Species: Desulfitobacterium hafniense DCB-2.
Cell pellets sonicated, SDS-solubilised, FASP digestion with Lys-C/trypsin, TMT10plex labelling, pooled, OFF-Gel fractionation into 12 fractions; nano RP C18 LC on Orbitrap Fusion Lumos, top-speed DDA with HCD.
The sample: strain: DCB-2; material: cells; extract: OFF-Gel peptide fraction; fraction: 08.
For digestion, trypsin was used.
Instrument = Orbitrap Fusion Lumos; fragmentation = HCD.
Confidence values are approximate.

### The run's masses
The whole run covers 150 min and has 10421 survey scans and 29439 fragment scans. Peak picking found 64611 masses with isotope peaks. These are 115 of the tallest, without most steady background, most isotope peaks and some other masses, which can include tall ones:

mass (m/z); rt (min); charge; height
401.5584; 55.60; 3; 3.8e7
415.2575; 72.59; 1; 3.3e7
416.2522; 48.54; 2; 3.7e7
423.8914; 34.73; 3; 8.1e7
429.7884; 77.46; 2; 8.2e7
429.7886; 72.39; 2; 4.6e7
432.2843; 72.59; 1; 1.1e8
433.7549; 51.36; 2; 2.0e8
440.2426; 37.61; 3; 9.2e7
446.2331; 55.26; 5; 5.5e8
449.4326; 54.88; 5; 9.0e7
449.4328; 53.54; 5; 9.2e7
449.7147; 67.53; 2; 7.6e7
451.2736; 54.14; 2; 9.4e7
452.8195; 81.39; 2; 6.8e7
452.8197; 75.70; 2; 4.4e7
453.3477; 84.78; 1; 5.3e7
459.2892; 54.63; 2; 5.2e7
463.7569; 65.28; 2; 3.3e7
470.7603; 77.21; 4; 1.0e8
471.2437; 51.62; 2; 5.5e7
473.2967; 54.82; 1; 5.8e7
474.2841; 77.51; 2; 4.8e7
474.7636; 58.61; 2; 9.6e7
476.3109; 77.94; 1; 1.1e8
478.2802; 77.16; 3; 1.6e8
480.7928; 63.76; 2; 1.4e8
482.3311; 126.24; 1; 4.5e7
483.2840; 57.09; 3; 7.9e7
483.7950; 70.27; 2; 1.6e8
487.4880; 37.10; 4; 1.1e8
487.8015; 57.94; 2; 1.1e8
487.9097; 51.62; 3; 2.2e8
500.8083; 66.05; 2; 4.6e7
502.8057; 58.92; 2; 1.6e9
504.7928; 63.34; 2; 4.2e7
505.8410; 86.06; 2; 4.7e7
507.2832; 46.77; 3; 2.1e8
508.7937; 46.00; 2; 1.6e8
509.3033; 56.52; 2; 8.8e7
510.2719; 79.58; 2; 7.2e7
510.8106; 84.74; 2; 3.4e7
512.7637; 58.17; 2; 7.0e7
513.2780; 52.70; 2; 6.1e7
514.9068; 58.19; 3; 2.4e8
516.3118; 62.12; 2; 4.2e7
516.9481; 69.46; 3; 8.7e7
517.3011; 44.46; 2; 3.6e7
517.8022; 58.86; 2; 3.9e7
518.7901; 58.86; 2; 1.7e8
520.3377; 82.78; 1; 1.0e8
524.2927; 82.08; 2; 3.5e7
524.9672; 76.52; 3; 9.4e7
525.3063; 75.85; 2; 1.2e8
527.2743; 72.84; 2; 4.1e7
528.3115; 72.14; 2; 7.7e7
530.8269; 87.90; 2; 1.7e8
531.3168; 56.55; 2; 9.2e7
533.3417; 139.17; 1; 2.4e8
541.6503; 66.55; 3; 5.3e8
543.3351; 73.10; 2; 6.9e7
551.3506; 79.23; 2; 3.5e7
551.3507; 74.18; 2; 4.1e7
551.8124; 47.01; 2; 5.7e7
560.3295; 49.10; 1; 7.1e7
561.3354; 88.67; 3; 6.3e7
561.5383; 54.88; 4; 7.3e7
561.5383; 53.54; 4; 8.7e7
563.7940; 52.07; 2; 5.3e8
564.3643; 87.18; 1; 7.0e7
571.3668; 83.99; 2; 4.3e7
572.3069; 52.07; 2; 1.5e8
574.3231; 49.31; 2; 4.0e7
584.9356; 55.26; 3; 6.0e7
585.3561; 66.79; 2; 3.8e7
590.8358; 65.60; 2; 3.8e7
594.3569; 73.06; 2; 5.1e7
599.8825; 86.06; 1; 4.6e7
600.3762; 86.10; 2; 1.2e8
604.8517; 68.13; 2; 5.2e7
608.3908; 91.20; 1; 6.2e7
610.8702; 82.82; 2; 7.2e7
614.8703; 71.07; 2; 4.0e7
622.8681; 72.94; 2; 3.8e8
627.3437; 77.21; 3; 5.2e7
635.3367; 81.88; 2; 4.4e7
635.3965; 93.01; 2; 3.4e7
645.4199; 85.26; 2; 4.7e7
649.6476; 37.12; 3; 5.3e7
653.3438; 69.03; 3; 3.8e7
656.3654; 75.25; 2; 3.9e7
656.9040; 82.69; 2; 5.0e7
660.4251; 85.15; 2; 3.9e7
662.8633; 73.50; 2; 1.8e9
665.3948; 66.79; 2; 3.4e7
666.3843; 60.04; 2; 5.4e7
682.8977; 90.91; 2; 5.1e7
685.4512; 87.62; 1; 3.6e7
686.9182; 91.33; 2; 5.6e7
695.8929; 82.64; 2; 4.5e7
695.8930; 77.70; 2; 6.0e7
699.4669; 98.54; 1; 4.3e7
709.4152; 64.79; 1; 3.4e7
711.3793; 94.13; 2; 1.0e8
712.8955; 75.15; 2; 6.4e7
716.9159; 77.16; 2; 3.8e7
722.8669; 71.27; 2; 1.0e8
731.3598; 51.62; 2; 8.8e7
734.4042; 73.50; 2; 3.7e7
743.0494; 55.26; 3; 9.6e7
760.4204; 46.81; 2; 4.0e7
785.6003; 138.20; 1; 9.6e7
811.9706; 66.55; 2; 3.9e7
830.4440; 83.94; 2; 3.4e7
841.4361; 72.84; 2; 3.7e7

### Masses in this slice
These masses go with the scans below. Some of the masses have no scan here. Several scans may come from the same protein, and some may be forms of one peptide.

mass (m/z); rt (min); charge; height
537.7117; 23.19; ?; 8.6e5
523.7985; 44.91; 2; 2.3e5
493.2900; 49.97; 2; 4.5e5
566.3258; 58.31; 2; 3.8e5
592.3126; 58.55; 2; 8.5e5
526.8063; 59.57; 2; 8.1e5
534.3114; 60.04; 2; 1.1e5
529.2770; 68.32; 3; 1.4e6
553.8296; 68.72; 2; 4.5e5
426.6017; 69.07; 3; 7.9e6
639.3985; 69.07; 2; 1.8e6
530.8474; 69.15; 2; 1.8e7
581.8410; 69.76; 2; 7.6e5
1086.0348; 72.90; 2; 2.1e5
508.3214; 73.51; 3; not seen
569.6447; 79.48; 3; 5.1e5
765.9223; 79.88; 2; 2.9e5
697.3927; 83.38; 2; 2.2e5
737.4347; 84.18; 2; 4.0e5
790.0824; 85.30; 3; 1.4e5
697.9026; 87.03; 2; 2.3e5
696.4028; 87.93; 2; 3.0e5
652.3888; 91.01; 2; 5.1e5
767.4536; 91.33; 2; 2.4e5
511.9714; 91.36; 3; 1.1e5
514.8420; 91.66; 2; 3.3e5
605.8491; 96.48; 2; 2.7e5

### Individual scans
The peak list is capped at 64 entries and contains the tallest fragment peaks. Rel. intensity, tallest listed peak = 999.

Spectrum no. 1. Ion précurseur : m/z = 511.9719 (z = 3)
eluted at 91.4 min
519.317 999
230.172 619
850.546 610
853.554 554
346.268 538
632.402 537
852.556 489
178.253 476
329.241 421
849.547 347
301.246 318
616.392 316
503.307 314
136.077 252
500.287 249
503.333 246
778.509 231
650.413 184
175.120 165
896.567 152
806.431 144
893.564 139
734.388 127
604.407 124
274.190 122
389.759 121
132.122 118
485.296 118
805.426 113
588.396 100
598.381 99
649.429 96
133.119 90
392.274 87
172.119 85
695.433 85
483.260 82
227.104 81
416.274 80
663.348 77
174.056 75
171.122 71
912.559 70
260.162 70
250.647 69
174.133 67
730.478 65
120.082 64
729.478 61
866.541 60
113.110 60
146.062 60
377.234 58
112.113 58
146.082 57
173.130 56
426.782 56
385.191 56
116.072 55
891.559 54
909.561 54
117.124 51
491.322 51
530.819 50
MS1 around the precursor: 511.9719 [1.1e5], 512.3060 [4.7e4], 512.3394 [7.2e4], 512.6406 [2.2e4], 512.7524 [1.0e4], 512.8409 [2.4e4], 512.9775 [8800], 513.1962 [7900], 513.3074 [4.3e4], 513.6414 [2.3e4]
Peak identities: y_1 +R (175.12), y_2 +V (274.19), y_4 +PE (500.29), y_4^2 (250.65), y_5 +Y (663.35), y_6 +A (734.39), y_7 +A (805.43), b_2 +[+229.1629]-SV (416.27), b_3 +S (503.31), b_4 +I (616.39), b_5 +I (729.48), y_4-17 (483.26), b_3-18 (485.30), b_4-18 (598.38), a_4 (588.40), imm Y (136.08), whole tag (230.17)
Candidate peptides:
  [+229.1629]-SVSIIAAYPEVR (prob. 98%)
Source protein: Cytidylate kinase (cmk, B8G2Q5)

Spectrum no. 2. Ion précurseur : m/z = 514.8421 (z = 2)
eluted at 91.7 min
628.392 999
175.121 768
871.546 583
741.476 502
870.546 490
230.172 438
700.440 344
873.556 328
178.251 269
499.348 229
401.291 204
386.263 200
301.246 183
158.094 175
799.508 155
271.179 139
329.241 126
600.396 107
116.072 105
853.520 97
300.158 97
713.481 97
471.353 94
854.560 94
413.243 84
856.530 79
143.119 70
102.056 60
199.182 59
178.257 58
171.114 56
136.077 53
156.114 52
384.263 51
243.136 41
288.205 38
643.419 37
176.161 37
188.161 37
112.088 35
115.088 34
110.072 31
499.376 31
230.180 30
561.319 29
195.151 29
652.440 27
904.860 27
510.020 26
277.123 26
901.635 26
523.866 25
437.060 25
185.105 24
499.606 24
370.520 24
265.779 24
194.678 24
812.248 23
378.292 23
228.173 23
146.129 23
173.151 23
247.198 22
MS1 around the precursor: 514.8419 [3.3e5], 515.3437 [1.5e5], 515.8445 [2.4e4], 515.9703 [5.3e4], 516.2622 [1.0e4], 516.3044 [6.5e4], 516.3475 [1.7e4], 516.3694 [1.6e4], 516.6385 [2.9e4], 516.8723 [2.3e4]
Peak identities: y_1 +R (175.12), y_2 +L (288.21), y_3 +L (401.29), y_5 +IE (643.42), y_6 +G (700.44), b_1 +[+229.1629]-V (329.24), b_2 +G (386.26), b_3 +I (499.35), b_4 +E (628.39), b_5 +L (741.48), b_6 +L (854.56), y_1-17 (158.09), y_2-17 (271.18), y_3-17 (384.26), a_1 (301.25), a_3 (471.35), a_4 (600.40), a_5 (713.48), internal-GI-28 (143.12), internal-GI (171.11), internal-IE (243.14), internal-GIE (300.16), internal-GIEL (413.24), imm E (102.06), imm R-17 (112.09), whole tag (230.17)
Candidate peptides:
  [+229.1629]-VGIELLR (prob. 99%)
Source protein: CRISPR-associated protein Cas5 (Dhaf_3937, B8FSG3)

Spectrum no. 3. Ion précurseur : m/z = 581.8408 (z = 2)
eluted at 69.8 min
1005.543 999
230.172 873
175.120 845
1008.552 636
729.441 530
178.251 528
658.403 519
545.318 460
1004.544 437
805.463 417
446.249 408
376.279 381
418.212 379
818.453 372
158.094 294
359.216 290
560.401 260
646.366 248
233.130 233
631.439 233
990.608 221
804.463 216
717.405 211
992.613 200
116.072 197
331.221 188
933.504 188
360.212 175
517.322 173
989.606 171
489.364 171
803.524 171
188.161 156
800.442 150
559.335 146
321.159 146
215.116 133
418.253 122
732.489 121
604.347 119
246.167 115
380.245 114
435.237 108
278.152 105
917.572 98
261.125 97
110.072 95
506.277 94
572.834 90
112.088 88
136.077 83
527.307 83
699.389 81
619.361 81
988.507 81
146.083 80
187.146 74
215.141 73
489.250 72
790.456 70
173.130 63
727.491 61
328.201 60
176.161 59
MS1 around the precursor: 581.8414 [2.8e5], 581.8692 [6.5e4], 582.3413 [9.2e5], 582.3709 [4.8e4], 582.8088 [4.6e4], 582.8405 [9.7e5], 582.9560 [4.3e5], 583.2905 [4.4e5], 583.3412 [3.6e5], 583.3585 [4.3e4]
Peak identities: y_1 +R (175.12), y_6 (604.35), y_8 +SL (804.46), b_1 +[+229.1629]-E (359.22), b_2 +S (446.25), b_3 +L (559.34), b_4 +S (646.37), b_5 +A (717.41), b_6 +T (818.45), y_1-17 (158.09), y_2-17 (215.12), y_3-17 (328.20), b_5-18 (699.39), b_6-18 (800.44), a_1 (331.22), a_2 (418.25), a_6 (790.46), p-18^2 (572.83), imm R-17 (112.09), whole tag (230.17)
Candidate peptides:
  [+229.1629]-ESLSATLGR (prob. 99%)
Source protein: RNA polymerase sigma factor (Dhaf_3442, B8FPM8)

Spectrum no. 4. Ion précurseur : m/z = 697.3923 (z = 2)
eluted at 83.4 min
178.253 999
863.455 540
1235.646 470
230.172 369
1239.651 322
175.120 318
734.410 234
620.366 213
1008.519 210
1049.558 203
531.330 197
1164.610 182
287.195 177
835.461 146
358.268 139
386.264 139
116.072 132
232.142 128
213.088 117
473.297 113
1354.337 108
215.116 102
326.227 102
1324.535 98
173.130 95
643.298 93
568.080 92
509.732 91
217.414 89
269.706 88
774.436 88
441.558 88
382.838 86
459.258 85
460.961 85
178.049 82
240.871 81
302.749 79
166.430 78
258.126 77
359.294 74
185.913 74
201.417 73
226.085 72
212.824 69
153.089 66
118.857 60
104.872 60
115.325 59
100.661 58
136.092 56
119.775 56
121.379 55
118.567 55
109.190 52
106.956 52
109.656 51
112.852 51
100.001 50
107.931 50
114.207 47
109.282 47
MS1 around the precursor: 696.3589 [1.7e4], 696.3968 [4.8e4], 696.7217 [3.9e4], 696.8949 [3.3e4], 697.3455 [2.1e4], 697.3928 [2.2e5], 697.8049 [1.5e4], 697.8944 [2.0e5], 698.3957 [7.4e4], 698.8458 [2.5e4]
Peak identities: y_1 +R (175.12), y_2 +G (232.14), y_5 +VSI (531.33), y_9 (1008.52), b_1 +[+229.1629]-G (287.20), b_2 +V (386.26), b_3 +S (473.30), b_4 +F (620.37), b_5 +N (734.41), b_6 +E (863.46), b_8 +VS (1049.56), y_2-17 (215.12), a_2 (358.27), a_6 (835.46), whole tag (230.17)
Candidate peptides:
  [+229.1629]-GVSFNEVSIGR (prob. 99%)
Source protein: GCN5-related N-acetyltransferase (Dhaf_2450, B8FU64)

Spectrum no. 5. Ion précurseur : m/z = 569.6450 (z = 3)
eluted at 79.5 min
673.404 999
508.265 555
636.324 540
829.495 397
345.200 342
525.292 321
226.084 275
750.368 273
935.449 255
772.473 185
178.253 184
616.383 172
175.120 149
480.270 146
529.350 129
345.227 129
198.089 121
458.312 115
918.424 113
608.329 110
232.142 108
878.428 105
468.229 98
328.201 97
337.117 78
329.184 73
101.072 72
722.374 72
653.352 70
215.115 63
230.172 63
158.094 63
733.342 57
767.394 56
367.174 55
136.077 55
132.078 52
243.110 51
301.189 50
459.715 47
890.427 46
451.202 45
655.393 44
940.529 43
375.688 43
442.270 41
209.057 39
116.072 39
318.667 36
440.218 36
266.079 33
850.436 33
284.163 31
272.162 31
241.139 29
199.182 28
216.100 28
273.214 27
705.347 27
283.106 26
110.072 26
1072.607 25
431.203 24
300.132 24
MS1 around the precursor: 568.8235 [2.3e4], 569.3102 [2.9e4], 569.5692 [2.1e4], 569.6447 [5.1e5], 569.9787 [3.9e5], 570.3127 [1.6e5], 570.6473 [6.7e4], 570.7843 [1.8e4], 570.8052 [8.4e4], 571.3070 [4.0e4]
Peak identities: y_1 +R (175.12), y_2 +G (232.14), y_3 +L (345.23), y_4 +L (458.31), y_5 +A (529.35), y_6 +S (616.38), y_7 +G (673.40), y_8 +V (772.47), y_9 +G (829.50), b_1 +[+229.1629]-D (345.20), b_2 +Y (508.27), b_3 +Q (636.32), b_4 +N (750.37), b_5 +Q (878.43), b_6 +G (935.45), y_1-17 (158.09), y_2-17 (215.12), y_3-17 (328.20), y_7-18 (655.39), y_10-17 (940.53), b_4-17 (733.34), b_6-17 (918.42), a_2 (480.27), a_3 (608.33), a_4 (722.37), a_5 (850.44), internal-GSA-18 (198.09), internal-GSA (216.10), internal-QN (243.11), internal-SAL (272.16), internal-NQG (300.13), internal-GSAL (329.18), imm Q (101.07), imm Y (136.08), whole tag (230.17)
Candidate peptides:
  [+229.1629]-DYQNQGVGSALLGR (prob. 99%)
Source protein: GCN5-related N-acetyltransferase (Dhaf_1377, B8G2B5)

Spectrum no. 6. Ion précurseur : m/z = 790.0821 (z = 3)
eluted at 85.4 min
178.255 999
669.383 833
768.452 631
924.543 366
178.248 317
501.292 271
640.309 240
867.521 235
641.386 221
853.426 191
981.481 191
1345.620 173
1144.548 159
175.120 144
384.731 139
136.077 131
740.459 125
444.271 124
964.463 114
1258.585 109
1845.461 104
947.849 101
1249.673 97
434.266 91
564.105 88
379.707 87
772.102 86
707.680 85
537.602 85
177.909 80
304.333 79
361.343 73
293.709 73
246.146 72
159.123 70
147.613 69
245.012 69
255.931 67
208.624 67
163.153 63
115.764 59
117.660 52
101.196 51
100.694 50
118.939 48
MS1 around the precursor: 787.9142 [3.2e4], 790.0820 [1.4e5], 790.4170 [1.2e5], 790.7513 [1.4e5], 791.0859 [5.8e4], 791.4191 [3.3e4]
Peak identities: y_1 +R (175.12), y_5 (640.31), y_7 +NV (853.43), y_8 +Q (981.48), y_9 +Y (1144.55), y_10 +N (1258.59), y_11 +S (1345.62), b_2 +[+229.1629]-DV (444.27), b_3 +G (501.29), b_5 +PA (669.38), b_6 +V (768.45), b_7 +V (867.52), b_8 +G (924.54), y_8-17 (964.46), a_5 (641.39), a_6 (740.46), imm Y (136.08)
Candidate peptides:
  [+229.1629]-DVGPAVVGVSNYQNVSNTYR (prob. 99%)
Source protein: 2-alkenal reductase (Dhaf_1070, B8FZQ6)

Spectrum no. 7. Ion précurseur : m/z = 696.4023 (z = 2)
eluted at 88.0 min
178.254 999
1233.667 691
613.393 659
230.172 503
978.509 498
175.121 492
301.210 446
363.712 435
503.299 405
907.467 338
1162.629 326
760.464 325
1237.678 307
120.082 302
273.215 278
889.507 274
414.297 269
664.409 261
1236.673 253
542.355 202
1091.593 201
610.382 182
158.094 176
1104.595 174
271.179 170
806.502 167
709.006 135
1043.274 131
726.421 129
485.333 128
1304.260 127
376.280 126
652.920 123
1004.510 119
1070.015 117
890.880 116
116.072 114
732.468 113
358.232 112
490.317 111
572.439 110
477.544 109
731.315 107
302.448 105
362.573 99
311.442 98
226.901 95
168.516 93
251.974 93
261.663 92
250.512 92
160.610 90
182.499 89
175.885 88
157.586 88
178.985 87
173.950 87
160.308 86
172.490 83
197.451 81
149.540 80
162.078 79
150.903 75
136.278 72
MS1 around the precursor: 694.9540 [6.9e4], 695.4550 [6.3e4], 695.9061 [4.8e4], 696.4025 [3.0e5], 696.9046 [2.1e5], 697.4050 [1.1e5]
Peak identities: y_1 +R (175.12), y_4 +TNL (503.30), y_8 (907.47), y_9 +A (978.51), y_10 +L (1091.59), b_1 +[+229.1629]-A (301.21), b_2 +L (414.30), b_3 +A (485.33), b_4 +G (542.36), b_5 +A (613.39), b_6 +F (760.46), b_7 +E (889.51), b_9 +TN (1104.60), y_1-17 (158.09), y_2-17 (271.18), a_1 (273.22), a_6 (732.47), imm F (120.08), whole tag (230.17)
Candidate peptides:
  [+229.1629]-ALAGAFETNLR (prob. 99%)
Source protein: Peptidase M20 domain-containing protein 2 (Dhaf_0758, B8FW36)

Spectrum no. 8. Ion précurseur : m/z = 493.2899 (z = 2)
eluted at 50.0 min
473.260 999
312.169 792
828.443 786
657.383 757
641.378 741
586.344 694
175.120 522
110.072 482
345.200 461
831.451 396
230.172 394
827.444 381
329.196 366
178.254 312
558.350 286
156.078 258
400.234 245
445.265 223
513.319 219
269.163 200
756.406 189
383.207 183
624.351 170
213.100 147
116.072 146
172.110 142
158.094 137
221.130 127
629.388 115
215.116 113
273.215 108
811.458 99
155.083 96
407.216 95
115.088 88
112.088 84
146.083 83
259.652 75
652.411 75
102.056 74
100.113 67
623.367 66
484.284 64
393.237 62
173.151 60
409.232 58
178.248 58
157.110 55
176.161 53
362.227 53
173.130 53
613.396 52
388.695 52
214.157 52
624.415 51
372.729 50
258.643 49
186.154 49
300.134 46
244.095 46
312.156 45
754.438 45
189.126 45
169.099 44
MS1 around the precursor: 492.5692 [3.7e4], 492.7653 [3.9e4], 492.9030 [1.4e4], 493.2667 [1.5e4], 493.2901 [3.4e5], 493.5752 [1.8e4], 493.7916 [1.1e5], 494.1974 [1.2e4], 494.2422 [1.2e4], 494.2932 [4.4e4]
Peak identities: y_1 +R (175.12), y_3 +PG (329.20), y_4 +A (400.23), y_5 +I (513.32), y_6 +Q (641.38), b_1 +[+229.1629]-D (345.20), b_2 +Q (473.26), b_3 +I (586.34), b_4 +A (657.38), b_5 +P (754.44), b_6 +G (811.46), y_1-18 (157.11), y_1-17 (158.09), y_2-17 (215.12), y_3-17 (312.17), y_4-17 (383.21), y_6-17 (624.35), a_2 (445.27), a_3 (558.35), a_4 (629.39), p-18^2 (484.28), internal-PG (155.08), internal-AP (169.10), imm R-17 (112.09), whole tag (230.17)
Candidate peptides:
  [+229.1629]-DQIAPGR (prob. 99%)
Source protein: Uncharacterized protein (Dhaf_1468, B8FNZ5)

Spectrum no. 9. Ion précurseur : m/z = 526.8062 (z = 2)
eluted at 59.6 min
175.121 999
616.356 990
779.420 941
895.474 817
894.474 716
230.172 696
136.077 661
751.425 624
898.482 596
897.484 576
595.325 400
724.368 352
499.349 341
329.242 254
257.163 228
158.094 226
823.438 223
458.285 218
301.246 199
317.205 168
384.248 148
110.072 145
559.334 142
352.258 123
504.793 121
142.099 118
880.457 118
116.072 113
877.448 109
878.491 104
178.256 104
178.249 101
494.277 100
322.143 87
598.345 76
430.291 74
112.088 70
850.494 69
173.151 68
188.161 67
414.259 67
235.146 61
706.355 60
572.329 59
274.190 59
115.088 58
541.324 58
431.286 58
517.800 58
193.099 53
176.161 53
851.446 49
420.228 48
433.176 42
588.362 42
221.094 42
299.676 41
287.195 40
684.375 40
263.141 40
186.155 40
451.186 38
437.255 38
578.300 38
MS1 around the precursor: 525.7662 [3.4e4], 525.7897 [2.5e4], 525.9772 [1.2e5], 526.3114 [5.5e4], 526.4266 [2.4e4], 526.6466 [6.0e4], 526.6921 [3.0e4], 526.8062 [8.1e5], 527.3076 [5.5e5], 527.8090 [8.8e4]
Peak identities: y_1 +R (175.12), y_2 +V (274.19), y_3 +Y (437.26), y_4 +G (494.28), y_5 +T (595.33), y_6 +E (724.37), b_1 +[+229.1629]-V (329.24), b_2 +E (458.29), b_3 +T (559.33), b_4 +G (616.36), b_5 +Y (779.42), b_6 +V (878.49), y_1-17 (158.09), y_2-17 (257.16), y_3-17 (420.23), y_5-17 (578.30), y_6-18 (706.36), b_3-18 (541.32), b_4-18 (598.35), a_1 (301.25), a_2 (430.29), a_4 (588.36), a_5 (751.43), a_6 (850.49), p-18^2 (517.80), internal-GY-28 (193.10), internal-GY (221.09), internal-YV-28 (235.15), internal-YV (263.14), internal-TGY (322.14), internal-ETGY (451.19), imm R-17 (112.09), imm Y (136.08), whole tag (230.17)
Candidate peptides:
  [+229.1629]-VETGYVR (prob. 99%)
Source protein: Cytidylate kinase (cmk, B8G2Q5)

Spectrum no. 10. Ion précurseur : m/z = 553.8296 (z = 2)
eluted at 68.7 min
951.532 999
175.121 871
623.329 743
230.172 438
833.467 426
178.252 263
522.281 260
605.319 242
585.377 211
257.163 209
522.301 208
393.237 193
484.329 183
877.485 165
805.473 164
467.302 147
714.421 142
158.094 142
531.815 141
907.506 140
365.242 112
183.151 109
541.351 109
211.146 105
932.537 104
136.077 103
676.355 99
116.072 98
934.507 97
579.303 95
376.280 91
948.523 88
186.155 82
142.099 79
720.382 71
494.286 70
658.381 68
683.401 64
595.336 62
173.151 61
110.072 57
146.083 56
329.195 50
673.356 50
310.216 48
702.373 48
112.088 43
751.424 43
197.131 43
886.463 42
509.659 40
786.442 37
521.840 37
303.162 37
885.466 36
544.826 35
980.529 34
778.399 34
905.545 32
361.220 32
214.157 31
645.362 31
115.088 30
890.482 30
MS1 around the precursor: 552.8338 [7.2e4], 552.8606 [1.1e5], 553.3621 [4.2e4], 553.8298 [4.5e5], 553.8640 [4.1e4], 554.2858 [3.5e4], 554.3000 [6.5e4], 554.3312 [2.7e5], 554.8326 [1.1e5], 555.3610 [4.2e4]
Peak identities: y_1 +R (175.12), y_4 +PIV (484.33), y_5 +T (585.38), y_6 +E (714.42), b_1 +[+229.1629]-Y (393.24), b_2 +E (522.28), b_3 +T (623.33), b_4 +P (720.38), b_5 +I (833.47), b_6 +V (932.54), y_1-17 (158.09), y_2-17 (257.16), y_4-17 (467.30), b_3-18 (605.32), b_4-18 (702.37), a_1 (365.24), a_2 (494.29), a_3 (595.34), a_5 (805.47), p-18^2 (544.83), internal-PI-28 (183.15), internal-PI (211.15), internal-PIV (310.22), imm R-17 (112.09), imm Y (136.08), whole tag (230.17)
Candidate peptides:
  [+229.1629]-YETPIVR (prob. 99%)
Source protein: NAD-dependent epimerase/dehydratase (Dhaf_0893, B8FY69)

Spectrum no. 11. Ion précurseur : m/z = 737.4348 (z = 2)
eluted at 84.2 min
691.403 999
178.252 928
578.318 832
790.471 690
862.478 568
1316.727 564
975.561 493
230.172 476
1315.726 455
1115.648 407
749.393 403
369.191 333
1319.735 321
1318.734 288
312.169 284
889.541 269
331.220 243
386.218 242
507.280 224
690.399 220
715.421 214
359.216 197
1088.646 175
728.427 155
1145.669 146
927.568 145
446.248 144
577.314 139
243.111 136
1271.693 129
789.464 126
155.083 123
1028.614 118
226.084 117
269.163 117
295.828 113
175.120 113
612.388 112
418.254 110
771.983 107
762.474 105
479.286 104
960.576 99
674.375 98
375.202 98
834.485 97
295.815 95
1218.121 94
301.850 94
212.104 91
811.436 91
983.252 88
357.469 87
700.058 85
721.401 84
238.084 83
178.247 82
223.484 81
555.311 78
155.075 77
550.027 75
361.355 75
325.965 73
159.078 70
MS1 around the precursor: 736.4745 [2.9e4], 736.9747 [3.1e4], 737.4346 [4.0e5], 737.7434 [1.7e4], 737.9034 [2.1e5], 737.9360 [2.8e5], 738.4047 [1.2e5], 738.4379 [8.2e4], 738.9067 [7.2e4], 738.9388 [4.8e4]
Peak identities: y_1 +R (175.12), y_4 +GPG (386.22), y_6 +LL (612.39), y_9 +TTL (927.57), y_10 +T (1028.61), y_11 +S (1115.65), b_1 +[+229.1629]-E (359.22), b_2 +S (446.25), b_5 +TTT (749.39), b_6 +L (862.48), b_7 +L (975.56), b_8 +L (1088.65), b_9 +G (1145.67), y_3-17 (312.17), y_4-17 (369.19), a_1 (331.22), a_2 (418.25), a_5 (721.40), a_6 (834.49), p-18^2 (728.43), internal-GPG (212.10), whole tag (230.17)
Candidate peptides:
  [+229.1629]-ESTTTLLLGPGR (prob. 99%)
Source protein: Pyruvate phosphate dikinase PEP/pyruvate-binding (Dhaf_1046, B8FZN2)

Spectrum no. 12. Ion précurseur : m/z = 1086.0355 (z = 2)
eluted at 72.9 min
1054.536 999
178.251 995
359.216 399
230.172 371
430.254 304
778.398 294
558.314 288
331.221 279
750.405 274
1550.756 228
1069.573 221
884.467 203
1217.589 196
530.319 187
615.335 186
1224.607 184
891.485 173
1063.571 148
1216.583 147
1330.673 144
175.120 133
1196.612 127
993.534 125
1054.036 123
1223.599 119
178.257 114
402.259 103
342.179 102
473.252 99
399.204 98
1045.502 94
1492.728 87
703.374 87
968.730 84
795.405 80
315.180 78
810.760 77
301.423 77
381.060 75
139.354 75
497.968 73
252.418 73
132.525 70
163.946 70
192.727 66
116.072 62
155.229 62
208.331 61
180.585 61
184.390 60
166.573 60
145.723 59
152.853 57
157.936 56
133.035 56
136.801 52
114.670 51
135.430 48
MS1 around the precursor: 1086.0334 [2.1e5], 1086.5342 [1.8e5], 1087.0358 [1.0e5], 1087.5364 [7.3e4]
Peak identities: y_1 +R (175.12), b_1 +[+229.1629]-E (359.22), b_2 +A (430.25), b_3 +Q (558.31), b_4 +G (615.34), b_5 +Y (778.40), b_6 +L (891.49), b_8 +TA (1063.57), b_9 +C[+57.0215] (1223.60), y_3-64 (315.18), y_5-64 (473.25), y_9-64 (884.47), y_12-64 (1216.58), y_14-64 (1492.73), a_1 (331.22), a_2 (402.26), a_3 (530.32), a_5 (750.41), p-64^2 (1054.04), whole tag (230.17), y_12-64 13C (1217.59)
Candidate peptides:
  [+229.1629]-EAQGYLTAC[+57.0215]PTNVGTGM[+15.9949]R (prob. 99%)
Source protein: Protein-arginine kinase (mcsB, B8G1T2)

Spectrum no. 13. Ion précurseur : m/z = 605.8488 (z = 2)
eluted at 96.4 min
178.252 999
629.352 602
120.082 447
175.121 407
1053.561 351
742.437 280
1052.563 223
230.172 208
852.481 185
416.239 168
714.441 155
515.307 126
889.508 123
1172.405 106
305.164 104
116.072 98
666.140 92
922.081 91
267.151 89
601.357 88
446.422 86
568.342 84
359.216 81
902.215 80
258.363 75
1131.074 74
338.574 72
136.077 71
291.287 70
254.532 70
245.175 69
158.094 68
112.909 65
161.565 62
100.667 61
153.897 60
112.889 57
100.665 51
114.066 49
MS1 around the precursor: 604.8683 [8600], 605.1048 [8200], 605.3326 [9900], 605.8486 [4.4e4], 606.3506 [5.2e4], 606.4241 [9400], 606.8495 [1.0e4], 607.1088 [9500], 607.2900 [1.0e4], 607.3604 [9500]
Peak identities: y_1 +R (175.12), y_7 (852.48), b_1 +[+229.1629]-E (359.22), b_2 +G (416.24), b_3 +V (515.31), b_4 +N (629.35), b_5 +L (742.44), b_6 +F (889.51), y_1-17 (158.09), y_2-17 (305.16), a_4 (601.36), a_5 (714.44), imm F (120.08), whole tag (230.17)
Candidate peptides:
  [+229.1629]-EGVNLFFR (prob. 99%)
Source protein: Cobalt ABC transporter, inner membrane subunit CbiQ (Dhaf_2603, B8FVC1)

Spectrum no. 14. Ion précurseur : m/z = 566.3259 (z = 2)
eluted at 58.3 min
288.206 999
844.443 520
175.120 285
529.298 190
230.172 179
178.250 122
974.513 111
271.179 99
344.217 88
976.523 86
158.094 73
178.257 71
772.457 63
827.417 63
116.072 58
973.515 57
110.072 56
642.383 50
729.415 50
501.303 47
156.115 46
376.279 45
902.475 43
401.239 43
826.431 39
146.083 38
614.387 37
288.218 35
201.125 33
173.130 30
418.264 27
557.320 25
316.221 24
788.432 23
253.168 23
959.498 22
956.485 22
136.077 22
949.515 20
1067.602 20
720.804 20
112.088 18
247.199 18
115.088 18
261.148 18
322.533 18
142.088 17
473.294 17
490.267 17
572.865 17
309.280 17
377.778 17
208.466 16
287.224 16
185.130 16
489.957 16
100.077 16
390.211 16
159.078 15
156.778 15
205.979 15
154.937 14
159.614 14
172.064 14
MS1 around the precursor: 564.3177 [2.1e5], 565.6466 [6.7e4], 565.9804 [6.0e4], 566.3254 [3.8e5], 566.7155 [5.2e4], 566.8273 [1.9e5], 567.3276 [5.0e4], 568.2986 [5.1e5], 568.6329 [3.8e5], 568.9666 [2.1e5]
Peak identities: y_1 +R (175.12), y_2 +I (288.21), y_4 +SD (490.27), y_7 +GQL (788.43), b_1 +[+229.1629]-N (344.22), b_2 +G (401.24), b_3 +Q (529.30), b_4 +L (642.38), b_5 +S (729.42), b_6 +D (844.44), y_1-17 (158.09), y_2-17 (271.18), b_6-18 (826.43), b_6-17 (827.42), a_1 (316.22), a_3 (501.30), a_4 (614.39), p-18^2 (557.32), internal-LS-28 (173.13), internal-LS (201.13), imm R-17 (112.09), whole tag (230.17)
Candidate peptides:
  [+229.1629]-NGQLSDIR (prob. 99%)
Source protein: Propeptide PepSY amd peptidase M4 (Dhaf_1316, B8G254)

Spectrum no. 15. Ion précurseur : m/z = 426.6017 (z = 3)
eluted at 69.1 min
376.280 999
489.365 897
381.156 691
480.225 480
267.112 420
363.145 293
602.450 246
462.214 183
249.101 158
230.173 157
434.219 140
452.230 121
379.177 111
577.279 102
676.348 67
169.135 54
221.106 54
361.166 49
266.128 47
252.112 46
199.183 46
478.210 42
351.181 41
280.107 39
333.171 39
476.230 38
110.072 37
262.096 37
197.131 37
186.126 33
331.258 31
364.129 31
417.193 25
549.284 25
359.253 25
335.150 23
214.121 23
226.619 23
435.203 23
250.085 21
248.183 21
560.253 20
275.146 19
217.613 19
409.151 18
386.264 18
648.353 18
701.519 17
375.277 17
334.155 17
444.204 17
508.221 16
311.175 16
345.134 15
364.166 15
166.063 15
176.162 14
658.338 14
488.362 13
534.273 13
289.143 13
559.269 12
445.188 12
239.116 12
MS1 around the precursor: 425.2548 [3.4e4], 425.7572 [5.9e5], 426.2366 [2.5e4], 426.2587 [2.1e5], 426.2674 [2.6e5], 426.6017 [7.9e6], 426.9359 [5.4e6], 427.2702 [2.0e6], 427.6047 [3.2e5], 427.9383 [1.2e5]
Peak identities: y_1 +K[+229.1629] (376.28), y_2 +I (489.37), y_3 +I (602.45), y_4 +V (701.52), b_2 +EH (267.11), b_3 +N (381.16), b_4 +V (480.23), b_5 +P (577.28), b_5^2 (289.14), b_6 +V (676.35), y_1-17 (359.25), b_2-18 (249.10), b_3-18 (363.15), b_3-17 (364.13), b_4-18 (462.21), b_5-18 (559.27), b_5-17 (560.25), b_6-18 (658.34), a_2 (239.12), a_4 (452.23), a_5 (549.28), a_6 (648.35), internal-VP-28 (169.14), internal-NV-28 (186.13), internal-VP (197.13), internal-NV (214.12), internal-HN (252.11), internal-NVP (311.18), internal-HNV (351.18), imm H (110.07), whole tag (230.17)
Candidate peptides:
  EHNVPVIIK[+229.1629] (prob. 99%)
Source protein: CO dehydrogenase/acetyl-CoA synthase delta subunit, TIM barrel (Dhaf_2796, B8FXA1)

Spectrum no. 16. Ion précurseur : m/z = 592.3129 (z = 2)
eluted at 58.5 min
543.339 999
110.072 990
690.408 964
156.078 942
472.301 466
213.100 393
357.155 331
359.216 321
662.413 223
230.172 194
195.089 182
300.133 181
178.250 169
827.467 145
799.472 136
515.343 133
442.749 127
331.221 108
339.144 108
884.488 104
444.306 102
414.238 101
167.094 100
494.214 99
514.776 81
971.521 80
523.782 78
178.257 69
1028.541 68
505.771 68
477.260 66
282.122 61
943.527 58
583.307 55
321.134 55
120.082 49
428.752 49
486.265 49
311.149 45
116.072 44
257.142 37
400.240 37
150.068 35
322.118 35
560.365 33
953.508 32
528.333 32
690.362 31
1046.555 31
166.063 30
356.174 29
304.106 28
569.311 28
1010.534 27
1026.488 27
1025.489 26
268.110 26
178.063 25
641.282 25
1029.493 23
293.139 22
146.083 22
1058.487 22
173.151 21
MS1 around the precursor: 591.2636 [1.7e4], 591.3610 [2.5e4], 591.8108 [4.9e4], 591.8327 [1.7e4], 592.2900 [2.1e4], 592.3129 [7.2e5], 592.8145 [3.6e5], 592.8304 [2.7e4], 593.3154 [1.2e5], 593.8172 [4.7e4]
Peak identities: y_1 +H (156.08), y_2 +G (213.10), y_3 +S (300.13), y_4 +G (357.16), y_5 +H (494.21), y_6 +F (641.28), b_1 +[+229.1629]-E (359.22), b_2 +L (472.30), b_3 +A (543.34), b_4 +F (690.41), b_5 +H (827.47), b_5^2 (414.24), b_6 +G (884.49), b_6^2 (442.75), b_7 +S (971.52), b_7^2 (486.27), b_8 +G (1028.54), b_8^2 (514.78), y_2-18 (195.09), y_3-18 (282.12), y_4-18 (339.14), b_7-18 (953.51), b_7-18^2 (477.26), b_8-18 (1010.53), b_8-18^2 (505.77), a_1 (331.22), a_2 (444.31), a_3 (515.34), a_4 (662.41), a_5 (799.47), a_7 (943.53), p-18^2 (583.31), internal-AFH (356.17), imm H (110.07), imm F (120.08), whole tag (230.17)
Candidate peptides:
  [+229.1629]-ELAFHGSGH (prob. 99%)
Source protein: Superoxide dismutase (Dhaf_1236, B8G178)

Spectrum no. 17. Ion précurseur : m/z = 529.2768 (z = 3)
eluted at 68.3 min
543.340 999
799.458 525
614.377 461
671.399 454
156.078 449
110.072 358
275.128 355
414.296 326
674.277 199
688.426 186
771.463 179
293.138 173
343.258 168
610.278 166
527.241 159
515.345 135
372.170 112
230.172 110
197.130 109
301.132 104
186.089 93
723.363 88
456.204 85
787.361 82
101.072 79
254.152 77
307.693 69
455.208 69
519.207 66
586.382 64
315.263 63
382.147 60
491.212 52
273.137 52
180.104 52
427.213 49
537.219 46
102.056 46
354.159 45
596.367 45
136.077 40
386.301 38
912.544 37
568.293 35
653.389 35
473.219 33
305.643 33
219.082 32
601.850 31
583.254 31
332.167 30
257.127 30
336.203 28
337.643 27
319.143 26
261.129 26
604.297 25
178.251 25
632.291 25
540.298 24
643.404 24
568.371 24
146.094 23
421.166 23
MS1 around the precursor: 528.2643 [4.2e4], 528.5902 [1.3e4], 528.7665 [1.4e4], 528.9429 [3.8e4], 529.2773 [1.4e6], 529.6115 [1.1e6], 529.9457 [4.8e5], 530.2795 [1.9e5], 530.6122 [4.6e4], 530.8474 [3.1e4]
Peak identities: y_1 +H (156.08), y_2 +H (293.14), y_3 +Y (456.20), y_4 +A (527.24), y_5 +M[+15.9949] (674.28), y_5^2 (337.64), y_6 +I (787.36), b_1 +[+229.1629]-L (343.26), b_2 +A (414.30), b_3 +E (543.34), b_4 +A (614.38), b_5 +G (671.40), b_6 +Q (799.46), b_7 +I (912.54), y_2-18 (275.13), y_5-64 (610.28), y_5-64^2 (305.64), y_6-64 (723.36), b_4-18 (596.37), b_5-18 (653.39), a_1 (315.26), a_2 (386.30), a_3 (515.35), a_4 (586.38), a_5 (643.40), a_6 (771.46), internal-GQ (186.09), internal-M[+15.9949]A (219.08), internal-AGQ (257.13), internal-IM[+15.9949] (261.13), internal-YH-28 (273.14), internal-YH (301.13), internal-IM[+15.9949]A (332.17), internal-AYH (372.17), internal-M[+15.9949]AY (382.15), internal-M[+15.9949]AYH (519.21), imm Q (101.07), imm E (102.06), imm H (110.07), imm Y (136.08), whole tag (230.17)
Candidate peptides:
  [+229.1629]-LAEAGQIM[+15.9949]AYHH (prob. 99%)
Source protein: Glucose-1-phosphate cytidylyltransferase (Dhaf_4187, B8FTV2)

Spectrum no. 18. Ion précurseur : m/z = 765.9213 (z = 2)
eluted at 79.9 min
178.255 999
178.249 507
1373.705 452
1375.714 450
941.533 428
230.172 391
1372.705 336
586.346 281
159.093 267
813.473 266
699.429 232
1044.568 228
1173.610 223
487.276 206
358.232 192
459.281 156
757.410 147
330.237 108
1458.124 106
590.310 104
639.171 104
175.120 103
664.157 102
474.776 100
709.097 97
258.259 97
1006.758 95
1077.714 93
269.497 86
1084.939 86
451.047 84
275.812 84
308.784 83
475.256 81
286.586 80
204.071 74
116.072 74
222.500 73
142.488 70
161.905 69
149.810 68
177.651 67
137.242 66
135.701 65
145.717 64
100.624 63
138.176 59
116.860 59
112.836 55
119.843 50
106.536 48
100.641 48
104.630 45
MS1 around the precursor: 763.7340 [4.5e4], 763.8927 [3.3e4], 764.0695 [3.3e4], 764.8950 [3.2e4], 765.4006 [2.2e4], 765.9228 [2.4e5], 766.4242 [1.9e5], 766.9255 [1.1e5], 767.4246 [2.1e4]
Peak identities: y_1 +R (175.12), y_5 (590.31), y_9 (1044.57), y_10 +E (1173.61), b_1 +[+229.1629]-Q (358.23), b_2 +E (487.28), b_3 +V (586.35), b_4 +L (699.43), b_5 +N (813.47), b_6 +Q (941.53), a_1 (330.24), a_2 (459.28), p-17^2 (757.41), imm W (159.09), whole tag (230.17)
Candidate peptides:
  [+229.1629]-QEVLNQWATGR (prob. 99%)
Source protein: Glutamate mutase epsilon subunit (glmE, Q24SG9)

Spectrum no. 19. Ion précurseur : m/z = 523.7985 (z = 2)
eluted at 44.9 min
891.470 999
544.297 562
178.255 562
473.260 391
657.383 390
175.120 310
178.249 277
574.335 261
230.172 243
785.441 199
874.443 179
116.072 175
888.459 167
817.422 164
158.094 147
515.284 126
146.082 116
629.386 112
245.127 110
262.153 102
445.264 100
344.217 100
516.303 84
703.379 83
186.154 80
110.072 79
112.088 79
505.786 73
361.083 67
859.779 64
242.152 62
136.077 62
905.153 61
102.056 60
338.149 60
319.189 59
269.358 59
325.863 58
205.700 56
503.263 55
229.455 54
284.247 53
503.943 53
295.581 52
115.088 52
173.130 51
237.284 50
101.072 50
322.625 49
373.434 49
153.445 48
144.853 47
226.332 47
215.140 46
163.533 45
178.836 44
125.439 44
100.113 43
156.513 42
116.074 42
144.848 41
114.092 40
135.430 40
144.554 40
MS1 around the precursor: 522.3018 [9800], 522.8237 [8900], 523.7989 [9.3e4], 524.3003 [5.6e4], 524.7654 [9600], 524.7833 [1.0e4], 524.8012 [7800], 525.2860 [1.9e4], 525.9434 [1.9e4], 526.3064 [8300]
Peak identities: y_1 +R (175.12), y_2 +S (262.15), y_5 +ALQ (574.34), y_6 +E (703.38), b_1 +[+229.1629]-N (344.22), b_2 +E (473.26), b_3 +A (544.30), b_4 +L (657.38), b_5 +Q (785.44), y_1-17 (158.09), y_2-17 (245.13), a_2 (445.26), a_3 (516.30), a_4 (629.39), p-17^2 (515.28), imm Q (101.07), imm E (102.06), imm R-17 (112.09), whole tag (230.17)
Candidate peptides:
  [+229.1629]-NEALQSR (prob. 98%)
Source protein: Putative serine protein kinase, PrkA (Dhaf_3006, B8FYV6)

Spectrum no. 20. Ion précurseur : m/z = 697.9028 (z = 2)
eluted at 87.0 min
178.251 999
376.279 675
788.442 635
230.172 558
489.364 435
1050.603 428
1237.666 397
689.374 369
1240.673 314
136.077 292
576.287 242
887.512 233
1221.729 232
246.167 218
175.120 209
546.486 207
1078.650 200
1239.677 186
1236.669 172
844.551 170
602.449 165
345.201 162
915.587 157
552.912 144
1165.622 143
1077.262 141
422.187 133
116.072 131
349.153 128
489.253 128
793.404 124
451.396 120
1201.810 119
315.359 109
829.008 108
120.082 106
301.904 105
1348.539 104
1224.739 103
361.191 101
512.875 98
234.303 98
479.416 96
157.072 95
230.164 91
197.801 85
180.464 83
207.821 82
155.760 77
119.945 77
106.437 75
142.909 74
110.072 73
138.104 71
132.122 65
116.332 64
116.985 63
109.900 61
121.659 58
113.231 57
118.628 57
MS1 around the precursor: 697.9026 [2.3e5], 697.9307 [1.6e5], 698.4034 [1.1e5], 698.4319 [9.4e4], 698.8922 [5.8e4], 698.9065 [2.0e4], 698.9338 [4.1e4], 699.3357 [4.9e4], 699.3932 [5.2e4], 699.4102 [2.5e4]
Peak identities: y_1 +R (175.12), y_10 (1050.60), b_1 +[+229.1629]-D (345.20), b_3 +GS (489.25), b_4 +S (576.29), b_5 +L (689.37), b_6 +V (788.44), b_7 +V (887.51), imm Y (136.08), whole tag (230.17)
Candidate peptides:
  [+229.1629]-DGSSLVVLYGR (prob. 90%)
Source protein: ATPase (Dhaf_4501, B8FWK4)

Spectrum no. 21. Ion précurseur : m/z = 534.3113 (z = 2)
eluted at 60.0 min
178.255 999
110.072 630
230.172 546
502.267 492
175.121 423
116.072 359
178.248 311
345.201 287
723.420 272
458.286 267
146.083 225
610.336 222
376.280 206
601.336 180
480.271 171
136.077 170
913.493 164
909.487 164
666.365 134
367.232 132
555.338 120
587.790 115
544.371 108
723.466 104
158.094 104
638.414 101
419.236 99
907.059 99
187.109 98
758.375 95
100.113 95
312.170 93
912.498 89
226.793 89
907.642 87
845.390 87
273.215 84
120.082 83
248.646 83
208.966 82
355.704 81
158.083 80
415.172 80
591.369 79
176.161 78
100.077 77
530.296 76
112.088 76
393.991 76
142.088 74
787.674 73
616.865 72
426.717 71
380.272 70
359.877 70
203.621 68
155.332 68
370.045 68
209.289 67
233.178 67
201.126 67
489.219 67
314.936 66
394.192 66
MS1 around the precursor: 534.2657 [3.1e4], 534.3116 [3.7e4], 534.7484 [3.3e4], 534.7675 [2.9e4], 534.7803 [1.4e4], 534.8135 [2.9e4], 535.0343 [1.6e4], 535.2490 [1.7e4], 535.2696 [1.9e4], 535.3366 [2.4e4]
Peak identities: y_1 +R (175.12), y_6 (610.34), y_7 +L (723.42), b_1 +[+229.1629]-D (345.20), b_2 +L (458.29), b_3 +P (555.34), y_1-17 (158.09), y_3-17 (312.17), imm R-17 (112.09), whole tag (230.17)
Candidate peptides:
  [+229.1629]-DLPPSPGR (prob. 30%)
Source protein: tRNA (guanine-N(1)-)-methyltransferase (trmD, Q24UA9), if the peptide is right

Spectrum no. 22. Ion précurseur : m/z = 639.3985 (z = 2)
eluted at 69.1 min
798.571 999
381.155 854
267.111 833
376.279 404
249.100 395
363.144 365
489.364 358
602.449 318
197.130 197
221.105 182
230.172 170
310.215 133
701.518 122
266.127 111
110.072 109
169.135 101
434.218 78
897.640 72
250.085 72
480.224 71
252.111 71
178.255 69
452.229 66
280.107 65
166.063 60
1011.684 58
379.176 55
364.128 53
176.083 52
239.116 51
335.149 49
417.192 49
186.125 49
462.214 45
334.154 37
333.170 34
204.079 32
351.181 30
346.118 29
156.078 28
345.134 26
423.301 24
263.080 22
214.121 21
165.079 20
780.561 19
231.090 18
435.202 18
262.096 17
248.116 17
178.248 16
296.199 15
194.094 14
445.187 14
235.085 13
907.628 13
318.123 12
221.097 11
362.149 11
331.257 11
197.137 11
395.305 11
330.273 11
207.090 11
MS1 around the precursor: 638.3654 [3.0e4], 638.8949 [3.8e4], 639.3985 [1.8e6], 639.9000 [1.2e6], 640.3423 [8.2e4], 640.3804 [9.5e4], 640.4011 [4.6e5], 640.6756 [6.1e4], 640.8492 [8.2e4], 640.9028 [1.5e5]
The same neutral mass as scan 15, in a different charge state and at about the same time. The peaks in common include scan 15's b_2, b_3, b_4, y_1, y_2, y_3 and y_4.
Peak identities: y_1 +K[+229.1629] (376.28), y_2 +I (489.36), y_3 +I (602.45), y_4 +V (701.52), y_5 +P (798.57), y_6 +V (897.64), y_7 +N (1011.68), b_2 +EH (267.11), b_3 +N (381.16), b_4 +V (480.22), b_2-18 (249.10), b_3-18 (363.14), b_3-17 (364.13), b_4-18 (462.21), a_2 (239.12), a_4 (452.23), internal-VP-28 (169.14), internal-NV-28 (186.13), internal-VP (197.13), internal-NV (214.12), internal-HN (252.11), internal-VPV (296.20), internal-PVI (310.22), internal-HNV (351.18), internal-PVII (423.30), imm H (110.07), whole tag (230.17)
Candidate peptides:
  EHNVPVIIK[+229.1629] (prob. 99%)
Source protein: CO dehydrogenase/acetyl-CoA synthase delta subunit, TIM barrel (Dhaf_2796, B8FXA1)

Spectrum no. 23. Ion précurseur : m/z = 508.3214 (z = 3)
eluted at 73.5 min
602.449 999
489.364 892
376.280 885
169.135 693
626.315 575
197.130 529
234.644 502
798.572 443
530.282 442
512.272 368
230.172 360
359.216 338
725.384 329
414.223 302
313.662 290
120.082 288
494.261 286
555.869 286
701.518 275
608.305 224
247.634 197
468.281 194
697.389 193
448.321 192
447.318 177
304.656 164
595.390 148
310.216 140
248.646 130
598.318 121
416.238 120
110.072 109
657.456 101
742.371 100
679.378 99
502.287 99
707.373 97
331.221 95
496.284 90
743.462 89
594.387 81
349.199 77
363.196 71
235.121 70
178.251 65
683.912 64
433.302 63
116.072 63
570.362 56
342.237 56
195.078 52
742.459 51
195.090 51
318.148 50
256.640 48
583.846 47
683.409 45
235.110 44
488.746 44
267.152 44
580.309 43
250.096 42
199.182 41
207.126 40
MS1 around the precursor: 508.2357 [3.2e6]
Against scan 15, this peptide measures about 245.16 Da heavier. The peaks in common include scan 15's y_1, y_2, y_3 and y_4. Shifted by that mass: scan 15's b_2 to 512.27, b_3 to 626.32, b_4 to 725.38.
Peak identities: y_1 +K[+229.1629] (376.28), y_2 +I (489.36), y_3 +I (602.45), y_4 +V (701.52), y_5 +P (798.57), b_1 +[+229.1629]-E (359.22), b_2 +H[+15.9949] (512.27), b_2^2 (256.64), b_3 +N (626.32), b_3^2 (313.66), b_4 +V (725.38), b_4^2 (363.20), b_2-18 (494.26), b_2-18^2 (247.63), b_3-18 (608.31), b_3-18^2 (304.66), b_4-18 (707.37), a_1 (331.22), a_3 (598.32), a_4 (697.39), internal-VP-28 (169.14), internal-VP (197.13), internal-PVI (310.22), imm H (110.07), whole tag (230.17)
Candidate peptides:
  [+229.1629]-EH[+15.9949]NVPVIIK[+229.1629] (prob. 90%)
Source protein: CO dehydrogenase/acetyl-CoA synthase delta subunit, TIM barrel (Dhaf_2796, B8FXA1)

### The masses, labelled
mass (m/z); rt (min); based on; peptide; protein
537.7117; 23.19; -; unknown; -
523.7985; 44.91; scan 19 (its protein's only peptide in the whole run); [+229.1629]-NEALQSR; Putative serine protein kinase, PrkA (B8FYV6) (rests on one peptide)
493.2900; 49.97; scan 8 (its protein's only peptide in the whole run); [+229.1629]-DQIAPGR; Uncharacterized protein (B8FNZ5) (rests on one peptide)
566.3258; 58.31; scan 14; [+229.1629]-NGQLSDIR; Propeptide PepSY amd peptidase M4 (B8G254)
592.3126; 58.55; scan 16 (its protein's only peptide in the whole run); [+229.1629]-ELAFHGSGH; Superoxide dismutase (B8G178) (rests on one peptide)
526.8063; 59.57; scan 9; [+229.1629]-VETGYVR; cmk
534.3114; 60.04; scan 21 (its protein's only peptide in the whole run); [+229.1629]-DLPPSPGR (only a guess); trmD, if the peptide is right (rests on one peptide)
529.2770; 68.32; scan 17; [+229.1629]-LAEAGQIM[+15.9949]AYHH; Glucose-1-phosphate cytidylyltransferase (B8FTV2)
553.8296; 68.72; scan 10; [+229.1629]-YETPIVR; NAD-dependent epimerase/dehydratase (B8FY69)
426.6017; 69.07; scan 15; EHNVPVIIK[+229.1629]; CO dehydrogenase/acetyl-CoA synthase delta subunit, TIM barrel (B8FXA1)
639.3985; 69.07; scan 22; EHNVPVIIK[+229.1629]; CO dehydrogenase/acetyl-CoA synthase delta subunit, TIM barrel (B8FXA1)
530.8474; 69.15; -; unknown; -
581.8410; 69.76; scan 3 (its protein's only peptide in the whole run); [+229.1629]-ESLSATLGR; RNA polymerase sigma factor (B8FPM8) (rests on one peptide)
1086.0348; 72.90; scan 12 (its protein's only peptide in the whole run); [+229.1629]-EAQGYLTAC[+57.0215]PTNVGTGM[+15.9949]R; mcsB (rests on one peptide)
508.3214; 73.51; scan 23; [+229.1629]-EH[+15.9949]NVPVIIK[+229.1629]; CO dehydrogenase/acetyl-CoA synthase delta subunit, TIM barrel (B8FXA1)
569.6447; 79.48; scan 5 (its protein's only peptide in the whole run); [+229.1629]-DYQNQGVGSALLGR; GCN5-related N-acetyltransferase (B8G2B5) (rests on one peptide)
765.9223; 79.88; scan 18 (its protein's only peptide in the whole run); [+229.1629]-QEVLNQWATGR; glmE (rests on one peptide)
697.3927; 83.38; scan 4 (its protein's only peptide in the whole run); [+229.1629]-GVSFNEVSIGR; GCN5-related N-acetyltransferase (B8FU64) (rests on one peptide)
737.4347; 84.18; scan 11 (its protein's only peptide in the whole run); [+229.1629]-ESTTTLLLGPGR; Pyruvate phosphate dikinase PEP/pyruvate-binding (B8FZN2) (rests on one peptide)
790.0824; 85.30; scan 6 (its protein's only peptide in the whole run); [+229.1629]-DVGPAVVGVSNYQNVSNTYR; 2-alkenal reductase (B8FZQ6) (rests on one peptide)
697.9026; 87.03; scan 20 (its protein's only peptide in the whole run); [+229.1629]-DGSSLVVLYGR; ATPase (B8FWK4) (rests on one peptide)
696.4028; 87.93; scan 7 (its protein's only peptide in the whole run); [+229.1629]-ALAGAFETNLR; Peptidase M20 domain-containing protein 2 (B8FW36) (rests on one peptide)
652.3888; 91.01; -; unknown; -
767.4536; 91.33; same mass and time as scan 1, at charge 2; [+229.1629]-SVSIIAAYPEVR; cmk
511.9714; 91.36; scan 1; [+229.1629]-SVSIIAAYPEVR; cmk
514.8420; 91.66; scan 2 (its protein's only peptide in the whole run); [+229.1629]-VGIELLR; CRISPR-associated protein Cas5 (B8FSG3) (rests on one peptide)
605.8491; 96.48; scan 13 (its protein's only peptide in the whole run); [+229.1629]-EGVNLFFR; Cobalt ABC transporter, inner membrane subunit CbiQ (B8FVC1) (rests on one peptide)

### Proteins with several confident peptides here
- Scans 1 and 9: 2 peptides of Cytidylate kinase (cmk, B8G2Q5). These scans cover residues 97-108 and 222-228 of its 232 residues.